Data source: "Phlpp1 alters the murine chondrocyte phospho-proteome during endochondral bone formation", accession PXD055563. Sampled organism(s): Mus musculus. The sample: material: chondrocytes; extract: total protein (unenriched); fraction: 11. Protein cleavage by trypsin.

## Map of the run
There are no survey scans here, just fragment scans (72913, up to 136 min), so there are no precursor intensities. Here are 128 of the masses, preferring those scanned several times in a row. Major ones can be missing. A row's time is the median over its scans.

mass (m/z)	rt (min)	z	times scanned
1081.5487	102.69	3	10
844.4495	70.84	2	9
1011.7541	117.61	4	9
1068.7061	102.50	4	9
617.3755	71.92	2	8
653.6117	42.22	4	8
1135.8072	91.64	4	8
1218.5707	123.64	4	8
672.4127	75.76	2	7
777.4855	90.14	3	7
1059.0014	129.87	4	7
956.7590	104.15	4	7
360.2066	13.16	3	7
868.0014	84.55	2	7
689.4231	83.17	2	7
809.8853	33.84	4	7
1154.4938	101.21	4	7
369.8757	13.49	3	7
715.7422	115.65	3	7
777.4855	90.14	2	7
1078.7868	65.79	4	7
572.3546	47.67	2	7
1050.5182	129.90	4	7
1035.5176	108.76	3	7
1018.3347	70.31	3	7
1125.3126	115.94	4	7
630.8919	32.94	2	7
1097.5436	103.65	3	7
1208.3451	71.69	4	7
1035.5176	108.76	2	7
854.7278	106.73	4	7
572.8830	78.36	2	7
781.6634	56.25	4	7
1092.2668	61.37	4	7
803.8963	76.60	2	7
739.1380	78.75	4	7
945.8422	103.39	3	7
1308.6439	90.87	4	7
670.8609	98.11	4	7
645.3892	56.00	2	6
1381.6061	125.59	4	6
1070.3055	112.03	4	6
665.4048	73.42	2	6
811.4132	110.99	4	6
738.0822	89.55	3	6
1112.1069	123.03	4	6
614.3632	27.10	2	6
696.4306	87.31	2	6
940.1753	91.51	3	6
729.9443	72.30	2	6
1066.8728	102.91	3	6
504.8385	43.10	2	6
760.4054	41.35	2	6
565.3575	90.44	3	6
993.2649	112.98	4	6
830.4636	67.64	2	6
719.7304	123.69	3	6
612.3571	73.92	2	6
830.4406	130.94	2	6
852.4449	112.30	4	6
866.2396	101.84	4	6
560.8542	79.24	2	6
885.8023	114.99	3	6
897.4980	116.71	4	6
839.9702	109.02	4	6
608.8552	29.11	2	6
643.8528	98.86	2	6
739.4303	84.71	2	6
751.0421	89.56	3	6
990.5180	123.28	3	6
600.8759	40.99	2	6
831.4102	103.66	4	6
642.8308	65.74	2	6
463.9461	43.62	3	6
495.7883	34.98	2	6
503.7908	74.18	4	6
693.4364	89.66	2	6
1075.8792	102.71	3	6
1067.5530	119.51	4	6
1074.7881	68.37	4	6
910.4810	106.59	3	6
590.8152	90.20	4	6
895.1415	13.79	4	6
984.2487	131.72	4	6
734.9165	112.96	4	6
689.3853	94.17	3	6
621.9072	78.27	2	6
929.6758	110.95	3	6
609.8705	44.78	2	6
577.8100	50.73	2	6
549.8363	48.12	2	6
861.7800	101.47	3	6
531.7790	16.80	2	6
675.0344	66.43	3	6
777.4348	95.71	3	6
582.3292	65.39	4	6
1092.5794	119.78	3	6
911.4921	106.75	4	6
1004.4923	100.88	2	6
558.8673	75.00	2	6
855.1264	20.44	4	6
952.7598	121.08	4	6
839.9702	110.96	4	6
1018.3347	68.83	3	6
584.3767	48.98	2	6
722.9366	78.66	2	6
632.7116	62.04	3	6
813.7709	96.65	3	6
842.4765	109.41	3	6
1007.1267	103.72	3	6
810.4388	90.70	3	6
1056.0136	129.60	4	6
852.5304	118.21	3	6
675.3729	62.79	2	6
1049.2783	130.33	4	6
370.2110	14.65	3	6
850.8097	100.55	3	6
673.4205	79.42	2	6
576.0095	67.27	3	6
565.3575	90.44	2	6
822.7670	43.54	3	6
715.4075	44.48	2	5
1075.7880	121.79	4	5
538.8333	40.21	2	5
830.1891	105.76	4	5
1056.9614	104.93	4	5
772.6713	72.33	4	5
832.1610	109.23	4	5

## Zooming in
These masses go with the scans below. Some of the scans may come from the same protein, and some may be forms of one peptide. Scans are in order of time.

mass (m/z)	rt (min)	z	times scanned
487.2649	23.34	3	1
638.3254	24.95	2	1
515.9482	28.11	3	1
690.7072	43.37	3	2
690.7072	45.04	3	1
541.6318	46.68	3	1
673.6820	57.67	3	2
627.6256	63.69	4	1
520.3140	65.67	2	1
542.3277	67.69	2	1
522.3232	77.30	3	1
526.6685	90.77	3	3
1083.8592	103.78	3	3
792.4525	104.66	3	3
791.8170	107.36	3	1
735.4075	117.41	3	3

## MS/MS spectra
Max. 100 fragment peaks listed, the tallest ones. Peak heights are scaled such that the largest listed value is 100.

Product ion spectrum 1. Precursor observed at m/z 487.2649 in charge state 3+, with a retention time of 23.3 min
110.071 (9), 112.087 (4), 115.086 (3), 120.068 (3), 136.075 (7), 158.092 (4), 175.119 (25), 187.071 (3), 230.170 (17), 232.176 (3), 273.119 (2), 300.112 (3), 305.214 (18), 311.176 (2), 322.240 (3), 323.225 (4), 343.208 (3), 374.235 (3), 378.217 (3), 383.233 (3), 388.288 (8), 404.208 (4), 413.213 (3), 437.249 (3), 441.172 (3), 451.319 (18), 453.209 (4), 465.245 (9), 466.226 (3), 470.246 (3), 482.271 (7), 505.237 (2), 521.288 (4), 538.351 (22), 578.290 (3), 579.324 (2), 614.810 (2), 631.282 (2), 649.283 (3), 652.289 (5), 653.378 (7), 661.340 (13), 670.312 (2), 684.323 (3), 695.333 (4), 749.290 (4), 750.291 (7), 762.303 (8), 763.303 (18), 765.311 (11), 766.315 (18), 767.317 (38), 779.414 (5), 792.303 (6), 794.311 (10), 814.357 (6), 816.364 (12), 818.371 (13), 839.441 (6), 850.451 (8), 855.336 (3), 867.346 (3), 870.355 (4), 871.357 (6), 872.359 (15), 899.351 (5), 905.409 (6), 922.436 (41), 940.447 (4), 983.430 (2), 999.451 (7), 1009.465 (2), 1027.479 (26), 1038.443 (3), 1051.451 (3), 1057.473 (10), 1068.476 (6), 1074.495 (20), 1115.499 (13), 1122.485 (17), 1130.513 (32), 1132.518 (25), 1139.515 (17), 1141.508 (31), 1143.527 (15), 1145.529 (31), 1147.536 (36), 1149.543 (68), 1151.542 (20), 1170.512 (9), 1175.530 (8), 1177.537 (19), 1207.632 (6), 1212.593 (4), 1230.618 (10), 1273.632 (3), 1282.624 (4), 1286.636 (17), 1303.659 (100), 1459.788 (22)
Ions assigned:
  112.087 Imm-R-NH3
  305.214 cleaved tag
  311.176 b2++
  404.208 b4++
  437.249 a1
  451.319 y1
  453.209 b5-NH3++
  465.245 b1
  505.237 b6++
  538.351 y2
  653.378 y3
  661.340 b3-NH3
  839.441 y5
  905.409 b5-NH3
  922.436 b5
  1009.465 b6
  1459.788 prec
Proposed sequence: [TMTpro]-C[Carbamidomethyl]RGEDSK[TMTpro]
P(correct): 90%
From: Phospholipid phosphatase 3 (Plpp3, Q99JY8)

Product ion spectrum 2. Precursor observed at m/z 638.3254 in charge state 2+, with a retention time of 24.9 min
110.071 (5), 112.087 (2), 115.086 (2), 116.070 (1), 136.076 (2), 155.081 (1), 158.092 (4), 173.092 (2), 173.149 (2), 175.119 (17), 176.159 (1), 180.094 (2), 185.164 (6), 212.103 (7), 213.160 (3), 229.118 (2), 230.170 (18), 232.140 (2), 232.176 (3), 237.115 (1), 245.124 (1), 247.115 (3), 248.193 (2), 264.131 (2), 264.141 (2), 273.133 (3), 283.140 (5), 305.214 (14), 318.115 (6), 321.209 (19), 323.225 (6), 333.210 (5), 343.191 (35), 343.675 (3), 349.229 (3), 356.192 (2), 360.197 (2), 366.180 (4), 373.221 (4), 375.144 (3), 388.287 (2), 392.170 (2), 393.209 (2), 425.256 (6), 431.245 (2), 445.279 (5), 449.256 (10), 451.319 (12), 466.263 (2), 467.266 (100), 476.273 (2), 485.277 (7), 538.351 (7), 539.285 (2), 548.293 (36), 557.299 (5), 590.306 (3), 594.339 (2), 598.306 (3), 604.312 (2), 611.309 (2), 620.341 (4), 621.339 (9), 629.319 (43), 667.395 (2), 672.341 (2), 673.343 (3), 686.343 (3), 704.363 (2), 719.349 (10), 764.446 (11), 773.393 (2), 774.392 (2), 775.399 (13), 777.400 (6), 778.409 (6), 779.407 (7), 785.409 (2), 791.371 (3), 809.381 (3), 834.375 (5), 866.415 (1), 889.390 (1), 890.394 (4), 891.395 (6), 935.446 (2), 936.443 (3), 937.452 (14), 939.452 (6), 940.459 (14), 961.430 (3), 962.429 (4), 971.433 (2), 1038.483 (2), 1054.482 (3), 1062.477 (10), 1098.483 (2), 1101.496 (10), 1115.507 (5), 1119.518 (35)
Ions assigned:
  110.071 Imm-H
  112.087 Imm-R-NH3
  158.092 y1-NH3
  175.119 y1
  232.140 y2
  305.214 cleaved tag
  375.144 y3-NH3
  392.170 y3
  393.209 b4++
  539.285 b2-H2O
  557.299 b2
  590.306 y5
  629.319 prec-H2O++
  686.343 b3
  719.349 y6
  785.409 b4
  834.375 y7
Proposed sequence: [TMTpro]-HDEVVC[Carbamidomethyl]GR
P(correct): 99%
From: Serine/threonine-protein kinase RIO3 (Riok3, Q9DBU3)

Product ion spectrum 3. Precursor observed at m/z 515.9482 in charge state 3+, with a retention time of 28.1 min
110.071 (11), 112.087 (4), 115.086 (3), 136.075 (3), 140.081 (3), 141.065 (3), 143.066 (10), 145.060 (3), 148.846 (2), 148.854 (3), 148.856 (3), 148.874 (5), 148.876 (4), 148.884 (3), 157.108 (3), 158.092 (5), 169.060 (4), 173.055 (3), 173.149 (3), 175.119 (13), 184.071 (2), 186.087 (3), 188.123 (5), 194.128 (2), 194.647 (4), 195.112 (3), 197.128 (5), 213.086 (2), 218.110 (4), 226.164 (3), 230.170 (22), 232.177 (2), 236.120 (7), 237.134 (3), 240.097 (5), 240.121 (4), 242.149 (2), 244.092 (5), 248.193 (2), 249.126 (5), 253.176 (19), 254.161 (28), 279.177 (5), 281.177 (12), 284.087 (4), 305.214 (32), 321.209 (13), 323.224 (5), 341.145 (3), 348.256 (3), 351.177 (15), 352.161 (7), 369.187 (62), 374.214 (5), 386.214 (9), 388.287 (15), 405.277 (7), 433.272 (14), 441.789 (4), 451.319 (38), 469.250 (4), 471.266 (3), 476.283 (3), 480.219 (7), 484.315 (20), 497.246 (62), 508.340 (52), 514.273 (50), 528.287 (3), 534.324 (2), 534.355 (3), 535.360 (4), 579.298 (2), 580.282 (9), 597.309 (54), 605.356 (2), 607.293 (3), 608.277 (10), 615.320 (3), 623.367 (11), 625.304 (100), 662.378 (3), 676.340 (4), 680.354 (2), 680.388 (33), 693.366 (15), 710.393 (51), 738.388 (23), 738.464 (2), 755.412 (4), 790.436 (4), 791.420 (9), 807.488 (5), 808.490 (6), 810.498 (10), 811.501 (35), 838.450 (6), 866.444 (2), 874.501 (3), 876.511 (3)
Ions assigned:
  112.087 Imm-R-NH3
  145.060 int(GD-CO)
  158.092 int(QG-CO)
  173.055 int(GD)
  186.087 int(QG)
  213.086 int(PD)
  226.164 y1++
  237.134 b2-NH3
  240.121 b4-H2O++
  242.149 int(QL)
  244.092 int(DQ)
  249.126 b4++
  254.161 b2
  305.214 cleaved tag
  341.145 int(PDQ)
  351.177 b3-H2O
  352.161 b3-NH3
  369.187 b3
  451.319 y1
  469.250 a4
  480.219 b4-NH3
  497.246 b4
  508.340 y2
  597.309 a5
  605.356 y3-H2O
  607.293 b5-H2O
  608.277 b5-NH3
  623.367 y3
  625.304 b5
  662.378 y4-H2O
  680.388 y4
  710.393 a6
  738.388 b6
  790.436 y5-H2O
  791.420 y5-NH3
  838.450 a7
  866.444 b7
Proposed sequence: RPDQQLQGDGK[TMTpro]
P(correct): 99%
From: SERPINE1 mRNA-binding protein 1 (Serbp1, Q9CY58)

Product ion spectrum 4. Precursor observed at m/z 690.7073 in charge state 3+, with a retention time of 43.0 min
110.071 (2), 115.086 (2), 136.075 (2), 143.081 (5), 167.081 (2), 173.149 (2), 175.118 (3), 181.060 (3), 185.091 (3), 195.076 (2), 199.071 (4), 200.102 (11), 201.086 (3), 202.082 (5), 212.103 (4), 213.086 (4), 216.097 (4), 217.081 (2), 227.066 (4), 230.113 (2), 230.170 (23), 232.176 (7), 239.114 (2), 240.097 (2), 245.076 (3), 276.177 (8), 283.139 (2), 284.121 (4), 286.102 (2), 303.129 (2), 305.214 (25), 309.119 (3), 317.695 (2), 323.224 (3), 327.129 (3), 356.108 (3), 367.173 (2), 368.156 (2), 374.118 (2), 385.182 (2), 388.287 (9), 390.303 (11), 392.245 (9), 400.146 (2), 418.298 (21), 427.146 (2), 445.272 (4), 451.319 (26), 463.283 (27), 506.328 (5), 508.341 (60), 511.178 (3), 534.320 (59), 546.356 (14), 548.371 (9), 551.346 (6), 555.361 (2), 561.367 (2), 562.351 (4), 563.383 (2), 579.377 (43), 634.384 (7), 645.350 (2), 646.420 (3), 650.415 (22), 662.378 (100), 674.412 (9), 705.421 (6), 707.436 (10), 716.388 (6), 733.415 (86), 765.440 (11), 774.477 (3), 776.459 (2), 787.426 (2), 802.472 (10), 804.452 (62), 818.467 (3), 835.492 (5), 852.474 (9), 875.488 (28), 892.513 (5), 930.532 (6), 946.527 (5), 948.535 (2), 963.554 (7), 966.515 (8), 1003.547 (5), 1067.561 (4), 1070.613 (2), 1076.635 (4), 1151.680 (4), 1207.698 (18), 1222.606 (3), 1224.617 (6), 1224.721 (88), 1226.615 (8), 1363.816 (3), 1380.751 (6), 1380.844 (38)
Ions assigned:
  115.086 int(AA-CO)
  143.081 int(AA)
  200.102 int(AQ)
  202.082 int(NS)
  212.103 int(QT-H2O)
  216.097 int(TN)
  230.113 int(QT)
  303.129 int(TNS)
  305.214 cleaved tag
  392.245 b1
  445.272 b2-H2O
  451.319 y1
  463.283 b2
  506.328 a3
  508.341 y2
  534.320 b3
  561.367 y3-H2O
  562.351 y3-NH3
  579.377 y3
  634.384 a4
  645.350 b4-NH3
  650.415 y4
  662.378 b4
  705.421 a5
  716.388 b5-NH3
  733.415 b5
  765.440 y5
  776.459 a6
  787.426 b6-NH3
  804.452 b6
  852.474 y6
  875.488 b7
  966.515 y7
  1003.547 b8
  1067.561 y8
Proposed sequence: [TMTpro]-SAAQAAAQTNSN[Deamidated]AAGK[TMTpro]
P(correct): 99%
From: SERPINE1 mRNA-binding protein 1 (Serbp1, Q9CY58)

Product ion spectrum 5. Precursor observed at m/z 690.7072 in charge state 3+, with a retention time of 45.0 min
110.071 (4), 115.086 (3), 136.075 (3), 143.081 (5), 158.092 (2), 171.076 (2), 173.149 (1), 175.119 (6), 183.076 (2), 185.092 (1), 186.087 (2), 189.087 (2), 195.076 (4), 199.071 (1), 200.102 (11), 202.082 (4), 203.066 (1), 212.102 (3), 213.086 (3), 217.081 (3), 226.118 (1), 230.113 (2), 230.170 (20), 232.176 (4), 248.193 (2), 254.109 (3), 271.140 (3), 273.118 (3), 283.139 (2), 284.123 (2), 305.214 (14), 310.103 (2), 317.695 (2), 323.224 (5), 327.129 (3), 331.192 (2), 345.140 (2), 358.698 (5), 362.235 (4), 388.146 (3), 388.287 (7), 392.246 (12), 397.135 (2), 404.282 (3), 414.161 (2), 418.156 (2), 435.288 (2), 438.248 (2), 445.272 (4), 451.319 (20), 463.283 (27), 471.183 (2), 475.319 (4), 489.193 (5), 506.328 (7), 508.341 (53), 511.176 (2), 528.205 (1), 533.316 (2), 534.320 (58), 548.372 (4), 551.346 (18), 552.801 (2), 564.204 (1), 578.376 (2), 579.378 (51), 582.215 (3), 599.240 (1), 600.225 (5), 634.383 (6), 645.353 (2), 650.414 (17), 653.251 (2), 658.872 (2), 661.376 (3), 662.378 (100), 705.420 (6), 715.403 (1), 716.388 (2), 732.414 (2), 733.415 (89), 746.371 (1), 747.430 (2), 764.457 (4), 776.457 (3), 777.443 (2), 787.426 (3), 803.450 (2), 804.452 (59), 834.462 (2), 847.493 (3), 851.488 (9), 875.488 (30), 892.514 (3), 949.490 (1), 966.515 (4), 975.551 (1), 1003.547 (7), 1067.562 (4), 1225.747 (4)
Same precursor as scan 4, but 2 min later. A modification may sit on another residue here, which would move the fragments between the two sites. Shared peaks include that scan's b7, b8, y1, y2, y3, y4, y7 and y8.
Ions assigned:
  115.086 int(AA-CO)
  143.081 int(AA)
  158.092 int(NA-CO)
  186.087 int(NA)
  189.087 int(TN[Deamidated]-CO)
  199.071 int(TN[Deamidated]-H2O)
  200.102 int(AQ)
  202.082 int(SN)
  203.066 int(N[Deamidated]S)
  212.102 int(QT-H2O)
  217.081 int(TN[Deamidated])
  230.113 int(QT)
  271.140 int(AAQ)
  273.118 int(SNA)
  305.214 cleaved tag
  327.129 int(QTN[Deamidated]-H2O)
  345.140 int(QTN[Deamidated])
  388.146 int(N[Deamidated]SNA)
  392.246 b1
  418.156 int(TN[Deamidated]SN)
  435.288 a2
  445.272 b2-H2O
  451.319 y1
  463.283 b2
  506.328 a3
  508.341 y2
  534.320 b3
  579.378 y3
  634.383 a4
  645.353 b4-NH3
  650.414 y4
  662.378 b4
  705.420 a5
  715.403 b5-H2O
  716.388 b5-NH3
  733.415 b5
  747.430 y5-NH3
  764.457 y5
  776.457 a6
  787.426 b6-NH3
  804.452 b6
  834.462 y6-NH3
  847.493 a7
  851.488 y6
  875.488 b7
  949.490 y7-NH3
  966.515 y7
  975.551 a8
  1003.547 b8
  1067.562 y8
Proposed sequence: [TMTpro]-SAAQAAAQTN[Deamidated]SNAAGK[TMTpro]
P(correct): 99%
From: SERPINE1 mRNA-binding protein 1 (Serbp1, Q9CY58)

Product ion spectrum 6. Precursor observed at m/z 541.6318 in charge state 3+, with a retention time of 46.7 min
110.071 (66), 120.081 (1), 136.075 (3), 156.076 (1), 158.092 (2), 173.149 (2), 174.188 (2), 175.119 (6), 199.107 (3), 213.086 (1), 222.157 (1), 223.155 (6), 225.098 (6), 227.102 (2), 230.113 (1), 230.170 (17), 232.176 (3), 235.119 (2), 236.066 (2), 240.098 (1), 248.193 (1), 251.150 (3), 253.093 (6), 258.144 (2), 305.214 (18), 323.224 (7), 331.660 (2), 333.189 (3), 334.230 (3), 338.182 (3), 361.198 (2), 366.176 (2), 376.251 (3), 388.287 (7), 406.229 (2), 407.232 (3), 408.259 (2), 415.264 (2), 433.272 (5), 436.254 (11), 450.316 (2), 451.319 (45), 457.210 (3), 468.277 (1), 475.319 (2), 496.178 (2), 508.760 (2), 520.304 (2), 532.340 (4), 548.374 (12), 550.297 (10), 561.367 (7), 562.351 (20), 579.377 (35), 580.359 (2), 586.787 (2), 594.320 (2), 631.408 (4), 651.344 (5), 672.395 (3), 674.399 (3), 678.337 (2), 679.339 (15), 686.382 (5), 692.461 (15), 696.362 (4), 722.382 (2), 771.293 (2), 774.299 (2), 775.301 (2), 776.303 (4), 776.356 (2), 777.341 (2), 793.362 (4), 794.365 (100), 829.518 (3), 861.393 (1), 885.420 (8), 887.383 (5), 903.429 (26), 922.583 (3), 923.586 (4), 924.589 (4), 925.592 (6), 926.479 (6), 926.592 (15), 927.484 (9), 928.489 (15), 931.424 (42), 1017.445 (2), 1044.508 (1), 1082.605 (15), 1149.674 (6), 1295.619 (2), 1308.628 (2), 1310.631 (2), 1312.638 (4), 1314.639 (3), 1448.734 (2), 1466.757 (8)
Ions assigned:
  110.071 Imm-H
  223.155 int(HI-CO)
  225.098 int(DH-CO)
  251.150 int(HI)
  253.093 int(DH)
  305.214 cleaved tag
  366.176 int(DHI)
  408.259 a1
  415.264 y4++
  436.254 b1
  451.319 y1
  457.210 b5-H2O++
  496.178 int(NEDH)
  550.297 b2
  561.367 y2-H2O
  562.351 y2-NH3
  579.377 y2
  586.787 b7++
  594.320 y7++
  651.344 a3
  679.339 b3
  692.461 y3
  776.356 b4-H2O
  777.341 b4-NH3
  794.365 b4
  829.518 y4
  903.429 a5
  931.424 b5
  1044.508 b6
Proposed sequence: [TMTpro]-MNEDHIQK[TMTpro]
P(correct): 99%
From: Serine/threonine-protein kinase RIO3 (Riok3, Q9DBU3)

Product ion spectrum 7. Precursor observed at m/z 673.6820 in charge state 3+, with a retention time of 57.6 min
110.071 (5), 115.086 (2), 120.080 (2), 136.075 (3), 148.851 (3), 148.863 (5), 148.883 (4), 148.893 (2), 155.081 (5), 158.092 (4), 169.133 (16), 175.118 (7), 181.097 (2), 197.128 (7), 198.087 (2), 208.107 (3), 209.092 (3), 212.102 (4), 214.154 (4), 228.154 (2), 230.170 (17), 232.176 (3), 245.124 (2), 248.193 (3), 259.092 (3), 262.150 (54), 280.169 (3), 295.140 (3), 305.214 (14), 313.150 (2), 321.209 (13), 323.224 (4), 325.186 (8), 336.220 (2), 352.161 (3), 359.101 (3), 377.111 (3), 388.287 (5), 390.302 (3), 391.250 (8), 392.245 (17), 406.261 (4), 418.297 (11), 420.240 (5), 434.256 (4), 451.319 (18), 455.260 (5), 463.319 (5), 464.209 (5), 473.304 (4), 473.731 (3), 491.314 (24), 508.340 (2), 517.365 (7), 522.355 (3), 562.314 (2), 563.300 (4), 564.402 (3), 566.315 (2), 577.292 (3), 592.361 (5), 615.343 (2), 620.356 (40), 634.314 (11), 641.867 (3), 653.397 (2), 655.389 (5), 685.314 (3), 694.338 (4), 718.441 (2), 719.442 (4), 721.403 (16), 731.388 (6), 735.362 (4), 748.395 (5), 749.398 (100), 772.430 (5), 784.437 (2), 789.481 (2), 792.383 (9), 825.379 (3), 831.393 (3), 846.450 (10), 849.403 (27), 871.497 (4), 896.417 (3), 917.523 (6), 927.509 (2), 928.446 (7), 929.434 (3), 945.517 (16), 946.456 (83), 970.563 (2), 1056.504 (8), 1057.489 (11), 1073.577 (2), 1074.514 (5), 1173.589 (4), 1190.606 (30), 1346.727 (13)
Ions assigned:
  155.081 int(PG)
  158.092 y1-NH3
  169.133 int(PV-CO)
  175.118 y1
  197.128 int(PV)
  212.102 int(PGG)
  245.124 y2-NH3
  259.092 int(EE)
  262.150 y2
  305.214 cleaved tag
  313.150 int(PGGT)
  325.186 int(PVQ)
  392.245 b1
  463.319 a2
  464.209 y4
  473.304 b2-H2O
  473.731 y10++
  491.314 b2
  577.292 y5
  592.361 a3
  620.356 b3
  634.314 y6
  721.403 a4
  731.388 b4-H2O
  735.362 y7
  749.398 b4
  792.383 y8
  831.393 y9-H2O
  846.450 b5
  849.403 y9
  917.523 a6
  927.509 b6-H2O
  928.446 y10-H2O
  929.434 y10-NH3
  945.517 b6
  946.456 y10
  1056.504 y11-H2O
  1057.489 y11-NH3
  1073.577 b7
  1074.514 y11
  1173.589 y12
Proposed sequence: [TMTpro]-SVEEPVQPGGTGLSDSR
P(correct): 99%
From: Kinesin light chain (Klc2, Q91YS4)

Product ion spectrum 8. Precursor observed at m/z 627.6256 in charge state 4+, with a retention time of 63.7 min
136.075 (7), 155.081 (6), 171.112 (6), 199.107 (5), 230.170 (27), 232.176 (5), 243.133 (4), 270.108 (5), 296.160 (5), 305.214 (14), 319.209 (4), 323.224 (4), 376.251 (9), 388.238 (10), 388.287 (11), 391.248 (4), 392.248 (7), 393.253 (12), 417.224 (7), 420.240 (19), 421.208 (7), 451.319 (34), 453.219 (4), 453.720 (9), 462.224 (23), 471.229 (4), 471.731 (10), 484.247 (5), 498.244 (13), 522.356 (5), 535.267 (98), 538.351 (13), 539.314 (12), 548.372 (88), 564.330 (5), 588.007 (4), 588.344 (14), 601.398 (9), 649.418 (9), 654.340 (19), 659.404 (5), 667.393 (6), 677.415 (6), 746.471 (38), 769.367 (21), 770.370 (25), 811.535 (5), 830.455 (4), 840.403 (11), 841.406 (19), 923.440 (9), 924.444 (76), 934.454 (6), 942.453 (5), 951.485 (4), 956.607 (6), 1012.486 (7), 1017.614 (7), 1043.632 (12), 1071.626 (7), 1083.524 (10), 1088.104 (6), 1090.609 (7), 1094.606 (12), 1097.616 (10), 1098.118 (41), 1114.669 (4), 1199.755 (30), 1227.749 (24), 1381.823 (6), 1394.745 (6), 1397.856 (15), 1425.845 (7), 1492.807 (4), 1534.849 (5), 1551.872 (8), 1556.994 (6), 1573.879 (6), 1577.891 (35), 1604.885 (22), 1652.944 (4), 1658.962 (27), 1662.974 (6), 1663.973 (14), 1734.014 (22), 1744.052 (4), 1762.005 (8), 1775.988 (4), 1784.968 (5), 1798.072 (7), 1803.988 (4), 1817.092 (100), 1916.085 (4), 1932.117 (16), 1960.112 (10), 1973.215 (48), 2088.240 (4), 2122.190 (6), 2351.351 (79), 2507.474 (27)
Ions assigned:
  136.075 Imm-Y
  296.160 int(PTP)
  305.214 cleaved tag
  392.248 a1
  417.224 int(PYR)
  420.240 b1
  451.319 y1
  535.267 b2
  548.372 y2
  588.007 b10+++
  601.398 int(PAK[TMTpro])
  649.418 y3
  746.471 y4
  811.535 int(PAK[TMTpro]PI)
  934.454 b5-NH3
  951.485 b5
  956.607 y6
  1017.614 int(PYRPAK[TMTpro])
  1534.849 b8-NH3
  1551.872 b8
  1556.994 y9
  1734.014 a10
  1762.005 b10
  1932.117 a12
  1960.112 b12
  1973.215 y12
  2088.240 y13
  2507.474 prec
Proposed sequence: [TMTpro]-DDPYRPAK[TMTpro]PIPTPK[TMTpro]
P(correct): 99%
From: Serine/threonine-protein kinase RIO3 (Riok3, Q9DBU3)

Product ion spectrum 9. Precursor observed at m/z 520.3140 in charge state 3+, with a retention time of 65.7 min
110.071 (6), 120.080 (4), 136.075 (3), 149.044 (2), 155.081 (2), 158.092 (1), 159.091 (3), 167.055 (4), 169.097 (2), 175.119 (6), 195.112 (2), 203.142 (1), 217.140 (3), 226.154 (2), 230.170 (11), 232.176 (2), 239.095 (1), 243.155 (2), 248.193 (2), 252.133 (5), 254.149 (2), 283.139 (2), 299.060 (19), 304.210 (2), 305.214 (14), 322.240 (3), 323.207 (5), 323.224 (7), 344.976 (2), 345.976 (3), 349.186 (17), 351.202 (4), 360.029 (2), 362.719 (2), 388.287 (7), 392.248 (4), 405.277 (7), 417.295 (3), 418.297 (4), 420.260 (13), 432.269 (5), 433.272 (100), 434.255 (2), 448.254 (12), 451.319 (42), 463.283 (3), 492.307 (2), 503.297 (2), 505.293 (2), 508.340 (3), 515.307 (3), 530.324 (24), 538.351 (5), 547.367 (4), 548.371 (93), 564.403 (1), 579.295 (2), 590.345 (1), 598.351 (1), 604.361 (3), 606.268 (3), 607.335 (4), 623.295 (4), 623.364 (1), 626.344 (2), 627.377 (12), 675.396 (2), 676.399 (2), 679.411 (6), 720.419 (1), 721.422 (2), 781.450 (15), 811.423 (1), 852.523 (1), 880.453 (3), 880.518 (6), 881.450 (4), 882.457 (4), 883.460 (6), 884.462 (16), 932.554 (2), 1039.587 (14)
Ions assigned:
  155.081 int(PG)
  195.112 int(PP)
  252.133 int(PPG)
  254.149 int(PGV)
  305.214 cleaved tag
  349.186 int(PPPG)
  351.202 int(PPGV)
  405.277 a1
  433.272 b1
  448.254 int(PPPGV)
  451.319 y1
  515.307 y7++
  530.324 b2
  548.371 y2
  579.295 int(PPPGVM)
  627.377 b3
  679.411 y3
  781.450 b5
  852.523 a6
  880.518 b6
  932.554 y6
Proposed sequence: [TMTpro]-QPPPGVMPK[TMTpro]
P(correct): 99%
From: CCR4-NOT transcription complex subunit 1 (Cnot1, Q6ZQ08)

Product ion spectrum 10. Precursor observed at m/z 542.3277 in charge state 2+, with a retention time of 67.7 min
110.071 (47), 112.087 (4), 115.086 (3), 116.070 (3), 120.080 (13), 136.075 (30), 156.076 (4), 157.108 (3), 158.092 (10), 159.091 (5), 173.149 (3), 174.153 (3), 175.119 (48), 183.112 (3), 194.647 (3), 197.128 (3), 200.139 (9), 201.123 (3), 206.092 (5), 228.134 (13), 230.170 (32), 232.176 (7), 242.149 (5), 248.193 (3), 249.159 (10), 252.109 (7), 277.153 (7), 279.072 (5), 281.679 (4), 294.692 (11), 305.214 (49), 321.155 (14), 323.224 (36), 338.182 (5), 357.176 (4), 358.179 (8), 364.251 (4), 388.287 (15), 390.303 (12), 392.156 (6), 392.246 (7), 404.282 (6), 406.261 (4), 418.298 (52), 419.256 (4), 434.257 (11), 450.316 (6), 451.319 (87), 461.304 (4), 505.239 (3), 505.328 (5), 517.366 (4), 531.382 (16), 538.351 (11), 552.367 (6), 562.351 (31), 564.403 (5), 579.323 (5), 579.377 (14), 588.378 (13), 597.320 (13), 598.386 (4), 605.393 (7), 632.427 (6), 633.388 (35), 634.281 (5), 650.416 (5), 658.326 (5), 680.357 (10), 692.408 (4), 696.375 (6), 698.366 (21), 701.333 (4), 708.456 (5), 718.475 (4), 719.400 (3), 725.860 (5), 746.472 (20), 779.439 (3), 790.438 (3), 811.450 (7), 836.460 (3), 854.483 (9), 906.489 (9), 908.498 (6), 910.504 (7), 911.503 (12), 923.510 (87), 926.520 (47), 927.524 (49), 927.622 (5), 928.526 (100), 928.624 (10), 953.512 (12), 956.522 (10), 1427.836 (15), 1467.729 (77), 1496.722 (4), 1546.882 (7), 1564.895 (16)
Ions assigned:
  112.087 Imm-R-NH3
  136.075 Imm-Y
  157.108 y1-H2O
  158.092 y1-NH3
  175.119 y1
  305.214 cleaved tag
  321.155 y2-NH3
  338.182 y2
  364.251 a1
  392.246 b1
  505.328 b2
  562.351 b3
  579.323 y5
  605.393 a4
  633.388 b4
  692.408 y6
  718.475 a5
  746.472 b5
Proposed sequence: [TMTpro]-SLGALYR
P(correct): 99%
From: Kinesin light chain (Klc2, Q91YS4)

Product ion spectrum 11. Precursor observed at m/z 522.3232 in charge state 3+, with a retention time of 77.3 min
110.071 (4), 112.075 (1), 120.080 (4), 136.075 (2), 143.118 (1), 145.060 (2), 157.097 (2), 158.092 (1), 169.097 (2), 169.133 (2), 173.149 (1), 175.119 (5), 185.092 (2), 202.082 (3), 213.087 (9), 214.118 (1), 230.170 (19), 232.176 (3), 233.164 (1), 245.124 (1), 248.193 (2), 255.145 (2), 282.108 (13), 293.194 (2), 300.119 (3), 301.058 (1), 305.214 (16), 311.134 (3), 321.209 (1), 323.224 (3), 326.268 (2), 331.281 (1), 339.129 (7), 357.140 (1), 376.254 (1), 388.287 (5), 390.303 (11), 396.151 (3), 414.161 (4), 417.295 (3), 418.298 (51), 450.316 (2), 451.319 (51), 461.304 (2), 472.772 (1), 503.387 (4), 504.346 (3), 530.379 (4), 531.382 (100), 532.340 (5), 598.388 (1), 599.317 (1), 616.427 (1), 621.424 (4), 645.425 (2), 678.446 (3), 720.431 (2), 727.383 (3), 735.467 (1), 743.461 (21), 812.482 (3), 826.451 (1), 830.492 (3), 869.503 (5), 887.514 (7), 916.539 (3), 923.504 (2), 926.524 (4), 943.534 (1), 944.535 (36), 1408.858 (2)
Ions assigned:
  145.060 int(SG)
  157.097 int(GV)
  185.092 int(PD-CO)
  202.082 int(SGG)
  213.087 int(PD)
  214.118 int(GGV)
  282.108 int(PDS-H2O)
  300.119 int(PDS)
  305.214 cleaved tag
  357.140 int(PDSG)
  390.303 a1
  414.161 int(PDSGG)
  418.298 b1
  451.319 y1
  503.387 a2
  504.346 y2-H2O
  531.382 b2
  621.424 y3
  678.446 y4
  735.467 y5
  743.461 b4
  812.482 b5-H2O
  830.492 b5
  869.503 b6-H2O
  887.514 b6
  916.539 a7
  926.524 b7-H2O
  944.535 b7
Proposed sequence: [TMTpro]-ILPDSGGVAK[TMTpro]
P(correct): 99%
From: CCR4-NOT transcription complex subunit 1 (Cnot1, Q6ZQ08)

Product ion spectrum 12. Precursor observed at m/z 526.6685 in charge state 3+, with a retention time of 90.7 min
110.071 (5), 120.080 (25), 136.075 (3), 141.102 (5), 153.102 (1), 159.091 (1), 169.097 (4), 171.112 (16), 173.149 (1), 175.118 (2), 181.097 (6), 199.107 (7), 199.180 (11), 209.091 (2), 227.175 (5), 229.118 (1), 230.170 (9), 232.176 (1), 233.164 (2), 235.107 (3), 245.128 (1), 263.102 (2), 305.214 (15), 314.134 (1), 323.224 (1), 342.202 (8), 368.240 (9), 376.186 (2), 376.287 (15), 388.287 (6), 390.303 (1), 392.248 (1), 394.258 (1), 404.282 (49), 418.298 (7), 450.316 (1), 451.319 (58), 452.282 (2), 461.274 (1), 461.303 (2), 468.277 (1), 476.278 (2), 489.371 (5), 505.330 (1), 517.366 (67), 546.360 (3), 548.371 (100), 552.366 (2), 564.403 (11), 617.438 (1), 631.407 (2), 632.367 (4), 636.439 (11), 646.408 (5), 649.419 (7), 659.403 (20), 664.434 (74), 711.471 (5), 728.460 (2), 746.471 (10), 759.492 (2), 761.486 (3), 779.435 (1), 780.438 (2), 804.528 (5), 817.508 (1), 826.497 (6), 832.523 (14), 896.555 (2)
Ions assigned:
  120.080 Imm-F
  141.102 int(PA-CO)
  169.097 int(PA)
  171.112 int(PT-CO)
  181.097 int(PT-H2O)
  199.107 int(PT)
  245.128 int(FP)
  305.214 cleaved tag
  376.287 a1
  404.282 b1
  451.319 y1
  489.371 a2
  517.366 b2
  548.371 y2
  631.407 y3-H2O
  636.439 a3
  649.419 y3
  664.434 b3
  728.460 y4-H2O
  746.471 y4
  761.486 b4
  804.528 a5
  817.508 y5
  832.523 b5
  896.555 y6-H2O
Proposed sequence: [TMTpro]-VIFPAPTPK[TMTpro]
P(correct): 99%
From: NAD(P) transhydrogenase, mitochondrial (Nnt, Q61941)

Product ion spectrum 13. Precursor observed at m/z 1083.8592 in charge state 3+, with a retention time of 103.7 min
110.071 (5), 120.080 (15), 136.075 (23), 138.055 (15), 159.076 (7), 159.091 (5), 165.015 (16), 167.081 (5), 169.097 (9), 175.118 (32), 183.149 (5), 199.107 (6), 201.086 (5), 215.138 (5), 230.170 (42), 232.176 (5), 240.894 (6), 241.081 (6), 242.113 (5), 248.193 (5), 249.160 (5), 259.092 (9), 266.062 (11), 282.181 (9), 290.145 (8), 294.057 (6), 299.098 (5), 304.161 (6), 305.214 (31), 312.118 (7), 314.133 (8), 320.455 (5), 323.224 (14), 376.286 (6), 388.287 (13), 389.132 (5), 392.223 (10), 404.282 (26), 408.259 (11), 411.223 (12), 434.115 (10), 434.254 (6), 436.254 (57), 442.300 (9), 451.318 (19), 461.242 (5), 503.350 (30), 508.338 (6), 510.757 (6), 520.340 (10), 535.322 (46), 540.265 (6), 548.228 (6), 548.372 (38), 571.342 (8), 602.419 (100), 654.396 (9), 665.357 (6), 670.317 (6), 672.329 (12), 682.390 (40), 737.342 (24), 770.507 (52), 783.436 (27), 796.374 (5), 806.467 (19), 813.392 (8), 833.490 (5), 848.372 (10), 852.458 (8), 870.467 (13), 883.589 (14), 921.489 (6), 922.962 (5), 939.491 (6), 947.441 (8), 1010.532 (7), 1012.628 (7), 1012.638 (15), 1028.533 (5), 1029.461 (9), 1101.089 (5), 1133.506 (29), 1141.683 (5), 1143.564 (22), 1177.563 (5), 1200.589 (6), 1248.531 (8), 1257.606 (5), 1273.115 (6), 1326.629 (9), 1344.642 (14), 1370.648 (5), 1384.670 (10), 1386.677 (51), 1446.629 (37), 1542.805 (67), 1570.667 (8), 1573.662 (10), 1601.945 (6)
Ions assigned:
  120.080 Imm-F
  175.118 y1
  282.181 int(PAI)
  290.145 y2
  305.214 cleaved tag
  314.133 int(PTD)
  376.286 a1
  404.282 b1
  411.223 int(PAIE)
  503.350 b2
  540.265 int(PAIEE)
  548.228 y4
  602.419 b3
  770.507 b5
  848.372 y7
  883.589 b6
  947.441 y8
  1012.638 b7
  1133.506 y10
  1141.683 b8
  1248.531 y11
  1446.629 y13
Proposed sequence: [TMTpro]-VVVPAIEEAEADEFPTDGEVTAQEEDR
P(correct): 99%
From: Pescadillo homolog (Pes1, Q9EQ61)

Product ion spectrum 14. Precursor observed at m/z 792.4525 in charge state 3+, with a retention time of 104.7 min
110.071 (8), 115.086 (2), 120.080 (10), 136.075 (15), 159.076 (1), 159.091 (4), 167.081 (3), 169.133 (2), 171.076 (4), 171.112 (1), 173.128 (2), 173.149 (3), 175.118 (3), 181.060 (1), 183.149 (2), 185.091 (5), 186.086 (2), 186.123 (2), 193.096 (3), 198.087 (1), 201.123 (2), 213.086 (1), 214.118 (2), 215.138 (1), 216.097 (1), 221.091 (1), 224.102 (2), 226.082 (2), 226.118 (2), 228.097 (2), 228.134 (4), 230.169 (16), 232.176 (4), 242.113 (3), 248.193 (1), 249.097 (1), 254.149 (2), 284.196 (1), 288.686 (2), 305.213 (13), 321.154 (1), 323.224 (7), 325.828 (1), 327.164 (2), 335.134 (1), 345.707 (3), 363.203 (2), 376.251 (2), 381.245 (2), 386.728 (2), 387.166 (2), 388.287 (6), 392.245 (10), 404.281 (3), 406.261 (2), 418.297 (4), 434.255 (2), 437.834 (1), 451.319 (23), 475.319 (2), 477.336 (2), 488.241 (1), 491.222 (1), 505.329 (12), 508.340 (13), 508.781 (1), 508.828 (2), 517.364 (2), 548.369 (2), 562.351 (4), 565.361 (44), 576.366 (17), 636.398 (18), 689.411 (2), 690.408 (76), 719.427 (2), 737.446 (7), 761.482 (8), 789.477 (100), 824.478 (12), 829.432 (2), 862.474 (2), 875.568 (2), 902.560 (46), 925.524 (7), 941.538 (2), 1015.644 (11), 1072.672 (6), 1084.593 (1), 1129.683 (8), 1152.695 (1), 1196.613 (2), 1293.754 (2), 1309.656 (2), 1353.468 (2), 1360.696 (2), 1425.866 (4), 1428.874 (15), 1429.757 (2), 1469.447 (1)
Ions assigned:
  136.075 Imm-Y
  159.076 int(GT)
  171.112 int(LG)
  186.086 int(AN)
  186.123 int(NV-CO)
  193.096 int(GY-CO)
  214.118 int(NV)
  221.091 int(GY)
  228.134 int(LGG)
  284.196 int(ILG)
  305.213 cleaved tag
  335.134 int(GGYG)
  392.245 b1
  451.319 y1
  477.336 a2
  505.329 b2
  508.340 y2
  548.369 a3
  565.361 y3
  576.366 b3
  636.398 y4
  690.408 b4
  737.446 y5
  761.482 a5
  789.477 b5
  824.478 y6
  902.560 b6
  925.524 y7
  1015.644 b7
  1072.672 b8
  1129.683 b9
  1360.696 y12
Proposed sequence: [TMTpro]-SLANVILGGYGTTSTAGGK[TMTpro]
P(correct): 99%
From: NAD(P) transhydrogenase, mitochondrial (Nnt, Q61941)

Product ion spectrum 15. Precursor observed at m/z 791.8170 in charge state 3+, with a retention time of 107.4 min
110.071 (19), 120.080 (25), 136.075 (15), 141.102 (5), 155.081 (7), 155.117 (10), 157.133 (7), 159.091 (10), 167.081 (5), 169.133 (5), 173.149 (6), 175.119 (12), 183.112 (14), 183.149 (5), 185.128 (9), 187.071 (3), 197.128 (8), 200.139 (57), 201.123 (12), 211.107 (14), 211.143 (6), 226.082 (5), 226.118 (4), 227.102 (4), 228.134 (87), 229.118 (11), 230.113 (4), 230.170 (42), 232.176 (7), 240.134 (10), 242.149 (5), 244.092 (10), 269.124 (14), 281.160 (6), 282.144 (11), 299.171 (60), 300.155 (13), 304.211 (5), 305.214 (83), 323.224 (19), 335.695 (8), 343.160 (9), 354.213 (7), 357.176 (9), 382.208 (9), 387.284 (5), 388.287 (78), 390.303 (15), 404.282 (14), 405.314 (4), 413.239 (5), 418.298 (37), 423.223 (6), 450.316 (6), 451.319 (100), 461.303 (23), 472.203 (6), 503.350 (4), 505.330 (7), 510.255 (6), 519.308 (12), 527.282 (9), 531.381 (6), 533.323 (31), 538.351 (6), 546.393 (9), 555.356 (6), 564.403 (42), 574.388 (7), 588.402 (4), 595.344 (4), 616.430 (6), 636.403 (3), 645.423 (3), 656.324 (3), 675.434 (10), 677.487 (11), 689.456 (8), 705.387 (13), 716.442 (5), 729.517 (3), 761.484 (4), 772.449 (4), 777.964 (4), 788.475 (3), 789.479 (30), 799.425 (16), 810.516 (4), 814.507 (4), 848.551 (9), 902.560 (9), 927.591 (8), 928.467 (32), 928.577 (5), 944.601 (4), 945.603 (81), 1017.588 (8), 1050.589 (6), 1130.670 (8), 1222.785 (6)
Ions assigned:
  200.139 a2
  211.107 b2-NH3
  228.134 b2
  269.124 int(PGN)
  281.160 b3-H2O
  282.144 b3-NH3
  299.171 b3
  300.155 int(ALD)
  305.214 cleaved tag
  343.160 int(DIN)
  357.176 int(INE)
  382.208 int(PGNL)
  413.239 int(LALD)
  451.319 y1
  472.203 int(DINE)
  510.255 b5-NH3
  527.282 b5
  546.393 y2-H2O
  564.403 y2
  675.434 int(ELK[TMTpro])
  677.487 y3
  689.456 y7++
  789.479 int(NELK[TMTpro])
  810.516 y9++
  848.551 y5
  928.577 y6-NH3
  945.603 y6
Proposed sequence: NLALDINELK[TMTpro]PGNLLK[TMTpro]
P(correct): 99%
From: CCR4-NOT transcription complex subunit 1 (Cnot1, Q6ZQ08)

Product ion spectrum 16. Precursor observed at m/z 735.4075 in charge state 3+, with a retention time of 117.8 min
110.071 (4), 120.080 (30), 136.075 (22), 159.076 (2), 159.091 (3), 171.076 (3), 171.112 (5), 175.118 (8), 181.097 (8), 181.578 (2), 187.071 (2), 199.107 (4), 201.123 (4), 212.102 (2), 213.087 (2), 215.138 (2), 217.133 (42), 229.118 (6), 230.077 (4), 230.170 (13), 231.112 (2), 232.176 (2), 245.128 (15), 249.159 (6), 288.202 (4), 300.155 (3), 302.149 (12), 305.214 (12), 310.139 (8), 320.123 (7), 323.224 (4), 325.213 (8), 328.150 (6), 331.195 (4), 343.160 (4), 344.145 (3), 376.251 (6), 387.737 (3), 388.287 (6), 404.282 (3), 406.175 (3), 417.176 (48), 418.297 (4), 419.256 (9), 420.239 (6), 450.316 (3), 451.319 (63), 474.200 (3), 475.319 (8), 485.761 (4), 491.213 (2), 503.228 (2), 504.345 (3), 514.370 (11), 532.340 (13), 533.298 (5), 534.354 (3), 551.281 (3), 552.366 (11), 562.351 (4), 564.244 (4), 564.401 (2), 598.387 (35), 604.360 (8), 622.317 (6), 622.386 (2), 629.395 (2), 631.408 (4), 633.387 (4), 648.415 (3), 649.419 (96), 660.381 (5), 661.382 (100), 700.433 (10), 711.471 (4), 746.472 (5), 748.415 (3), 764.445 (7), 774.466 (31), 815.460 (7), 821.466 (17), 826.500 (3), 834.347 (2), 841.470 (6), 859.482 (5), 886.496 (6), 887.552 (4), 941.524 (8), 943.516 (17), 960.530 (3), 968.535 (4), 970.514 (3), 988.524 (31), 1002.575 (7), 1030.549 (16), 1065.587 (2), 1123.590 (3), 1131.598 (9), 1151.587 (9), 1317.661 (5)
Ions assigned:
  175.118 y1
  288.202 y2
  300.155 int(EGL)
  305.214 cleaved tag
  376.251 b1
  475.319 b2
  514.370 y4
  604.360 b3
  629.395 y5
  633.387 a4
  661.382 b4
  700.433 y6
  746.472 a5
  774.466 b5
  815.460 y7
  886.496 y8
  887.552 b6
  943.516 y9
  1002.575 b7
  1030.549 y10
  1131.598 y11
  1317.661 y13
Proposed sequence: [TMTpro]-AVEGLLDATSGADADLLLR
P(correct): 99%
From: CCR4-NOT transcription complex subunit 1 (Cnot1, Q6ZQ08)

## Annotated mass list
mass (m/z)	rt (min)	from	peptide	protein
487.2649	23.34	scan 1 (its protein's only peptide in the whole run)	[TMTpro]-C[Carbamidomethyl]RGEDSK[TMTpro]	Plpp3 (rests on one peptide)
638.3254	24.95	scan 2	[TMTpro]-HDEVVC[Carbamidomethyl]GR	Riok3
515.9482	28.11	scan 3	RPDQQLQGDGK[TMTpro]	Serbp1
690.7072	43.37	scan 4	[TMTpro]-SAAQAAAQTNSN[Deamidated]AAGK[TMTpro]	Serbp1
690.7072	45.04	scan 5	[TMTpro]-SAAQAAAQTN[Deamidated]SNAAGK[TMTpro]	Serbp1
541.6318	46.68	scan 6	[TMTpro]-MNEDHIQK[TMTpro]	Riok3
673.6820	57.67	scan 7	[TMTpro]-SVEEPVQPGGTGLSDSR	Klc2
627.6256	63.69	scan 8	[TMTpro]-DDPYRPAK[TMTpro]PIPTPK[TMTpro]	Riok3
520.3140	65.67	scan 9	[TMTpro]-QPPPGVMPK[TMTpro]	Cnot1
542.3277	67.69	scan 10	[TMTpro]-SLGALYR	Klc2
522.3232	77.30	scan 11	[TMTpro]-ILPDSGGVAK[TMTpro]	Cnot1
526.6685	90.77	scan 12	[TMTpro]-VIFPAPTPK[TMTpro]	Nnt
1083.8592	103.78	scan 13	[TMTpro]-VVVPAIEEAEADEFPTDGEVTAQEEDR	Pes1
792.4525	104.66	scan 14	[TMTpro]-SLANVILGGYGTTSTAGGK[TMTpro]	Nnt
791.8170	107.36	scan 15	NLALDINELK[TMTpro]PGNLLK[TMTpro]	Cnot1
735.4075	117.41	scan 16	[TMTpro]-AVEGLLDATSGADADLLLR	Cnot1

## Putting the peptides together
- Scans 2, 6 and 8: 3 peptides of Serine/threonine-protein kinase RIO3 (Riok3, Q9DBU3). These scans cover residues 139-152, 166-173 and 491-498 of its 519 residues.
- Scans 3, 4 and 5: 2 peptides of SERPINE1 mRNA-binding protein 1 (Serbp1, Q9CY58). These scans cover residues 53-68 and 112-122 of its 407 residues.
- Scans 7 and 10: 2 peptides of Kinesin light chain (Klc2, Q91YS4). These scans cover residues 454-460 and 586-602 of its 619 residues.
- Scans 9, 11, 15 and 16: 4 peptides of CCR4-NOT transcription complex subunit 1 (Cnot1, Q6ZQ08). These scans cover residues 239-248, 686-694, 1288-1303 and 1664-1682 of its 2375 residues.
- Scans 12 and 14: 2 peptides of NAD(P) transhydrogenase, mitochondrial (Nnt, Q61941). These scans cover residues 434-442 and 883-901 of its 1086 residues.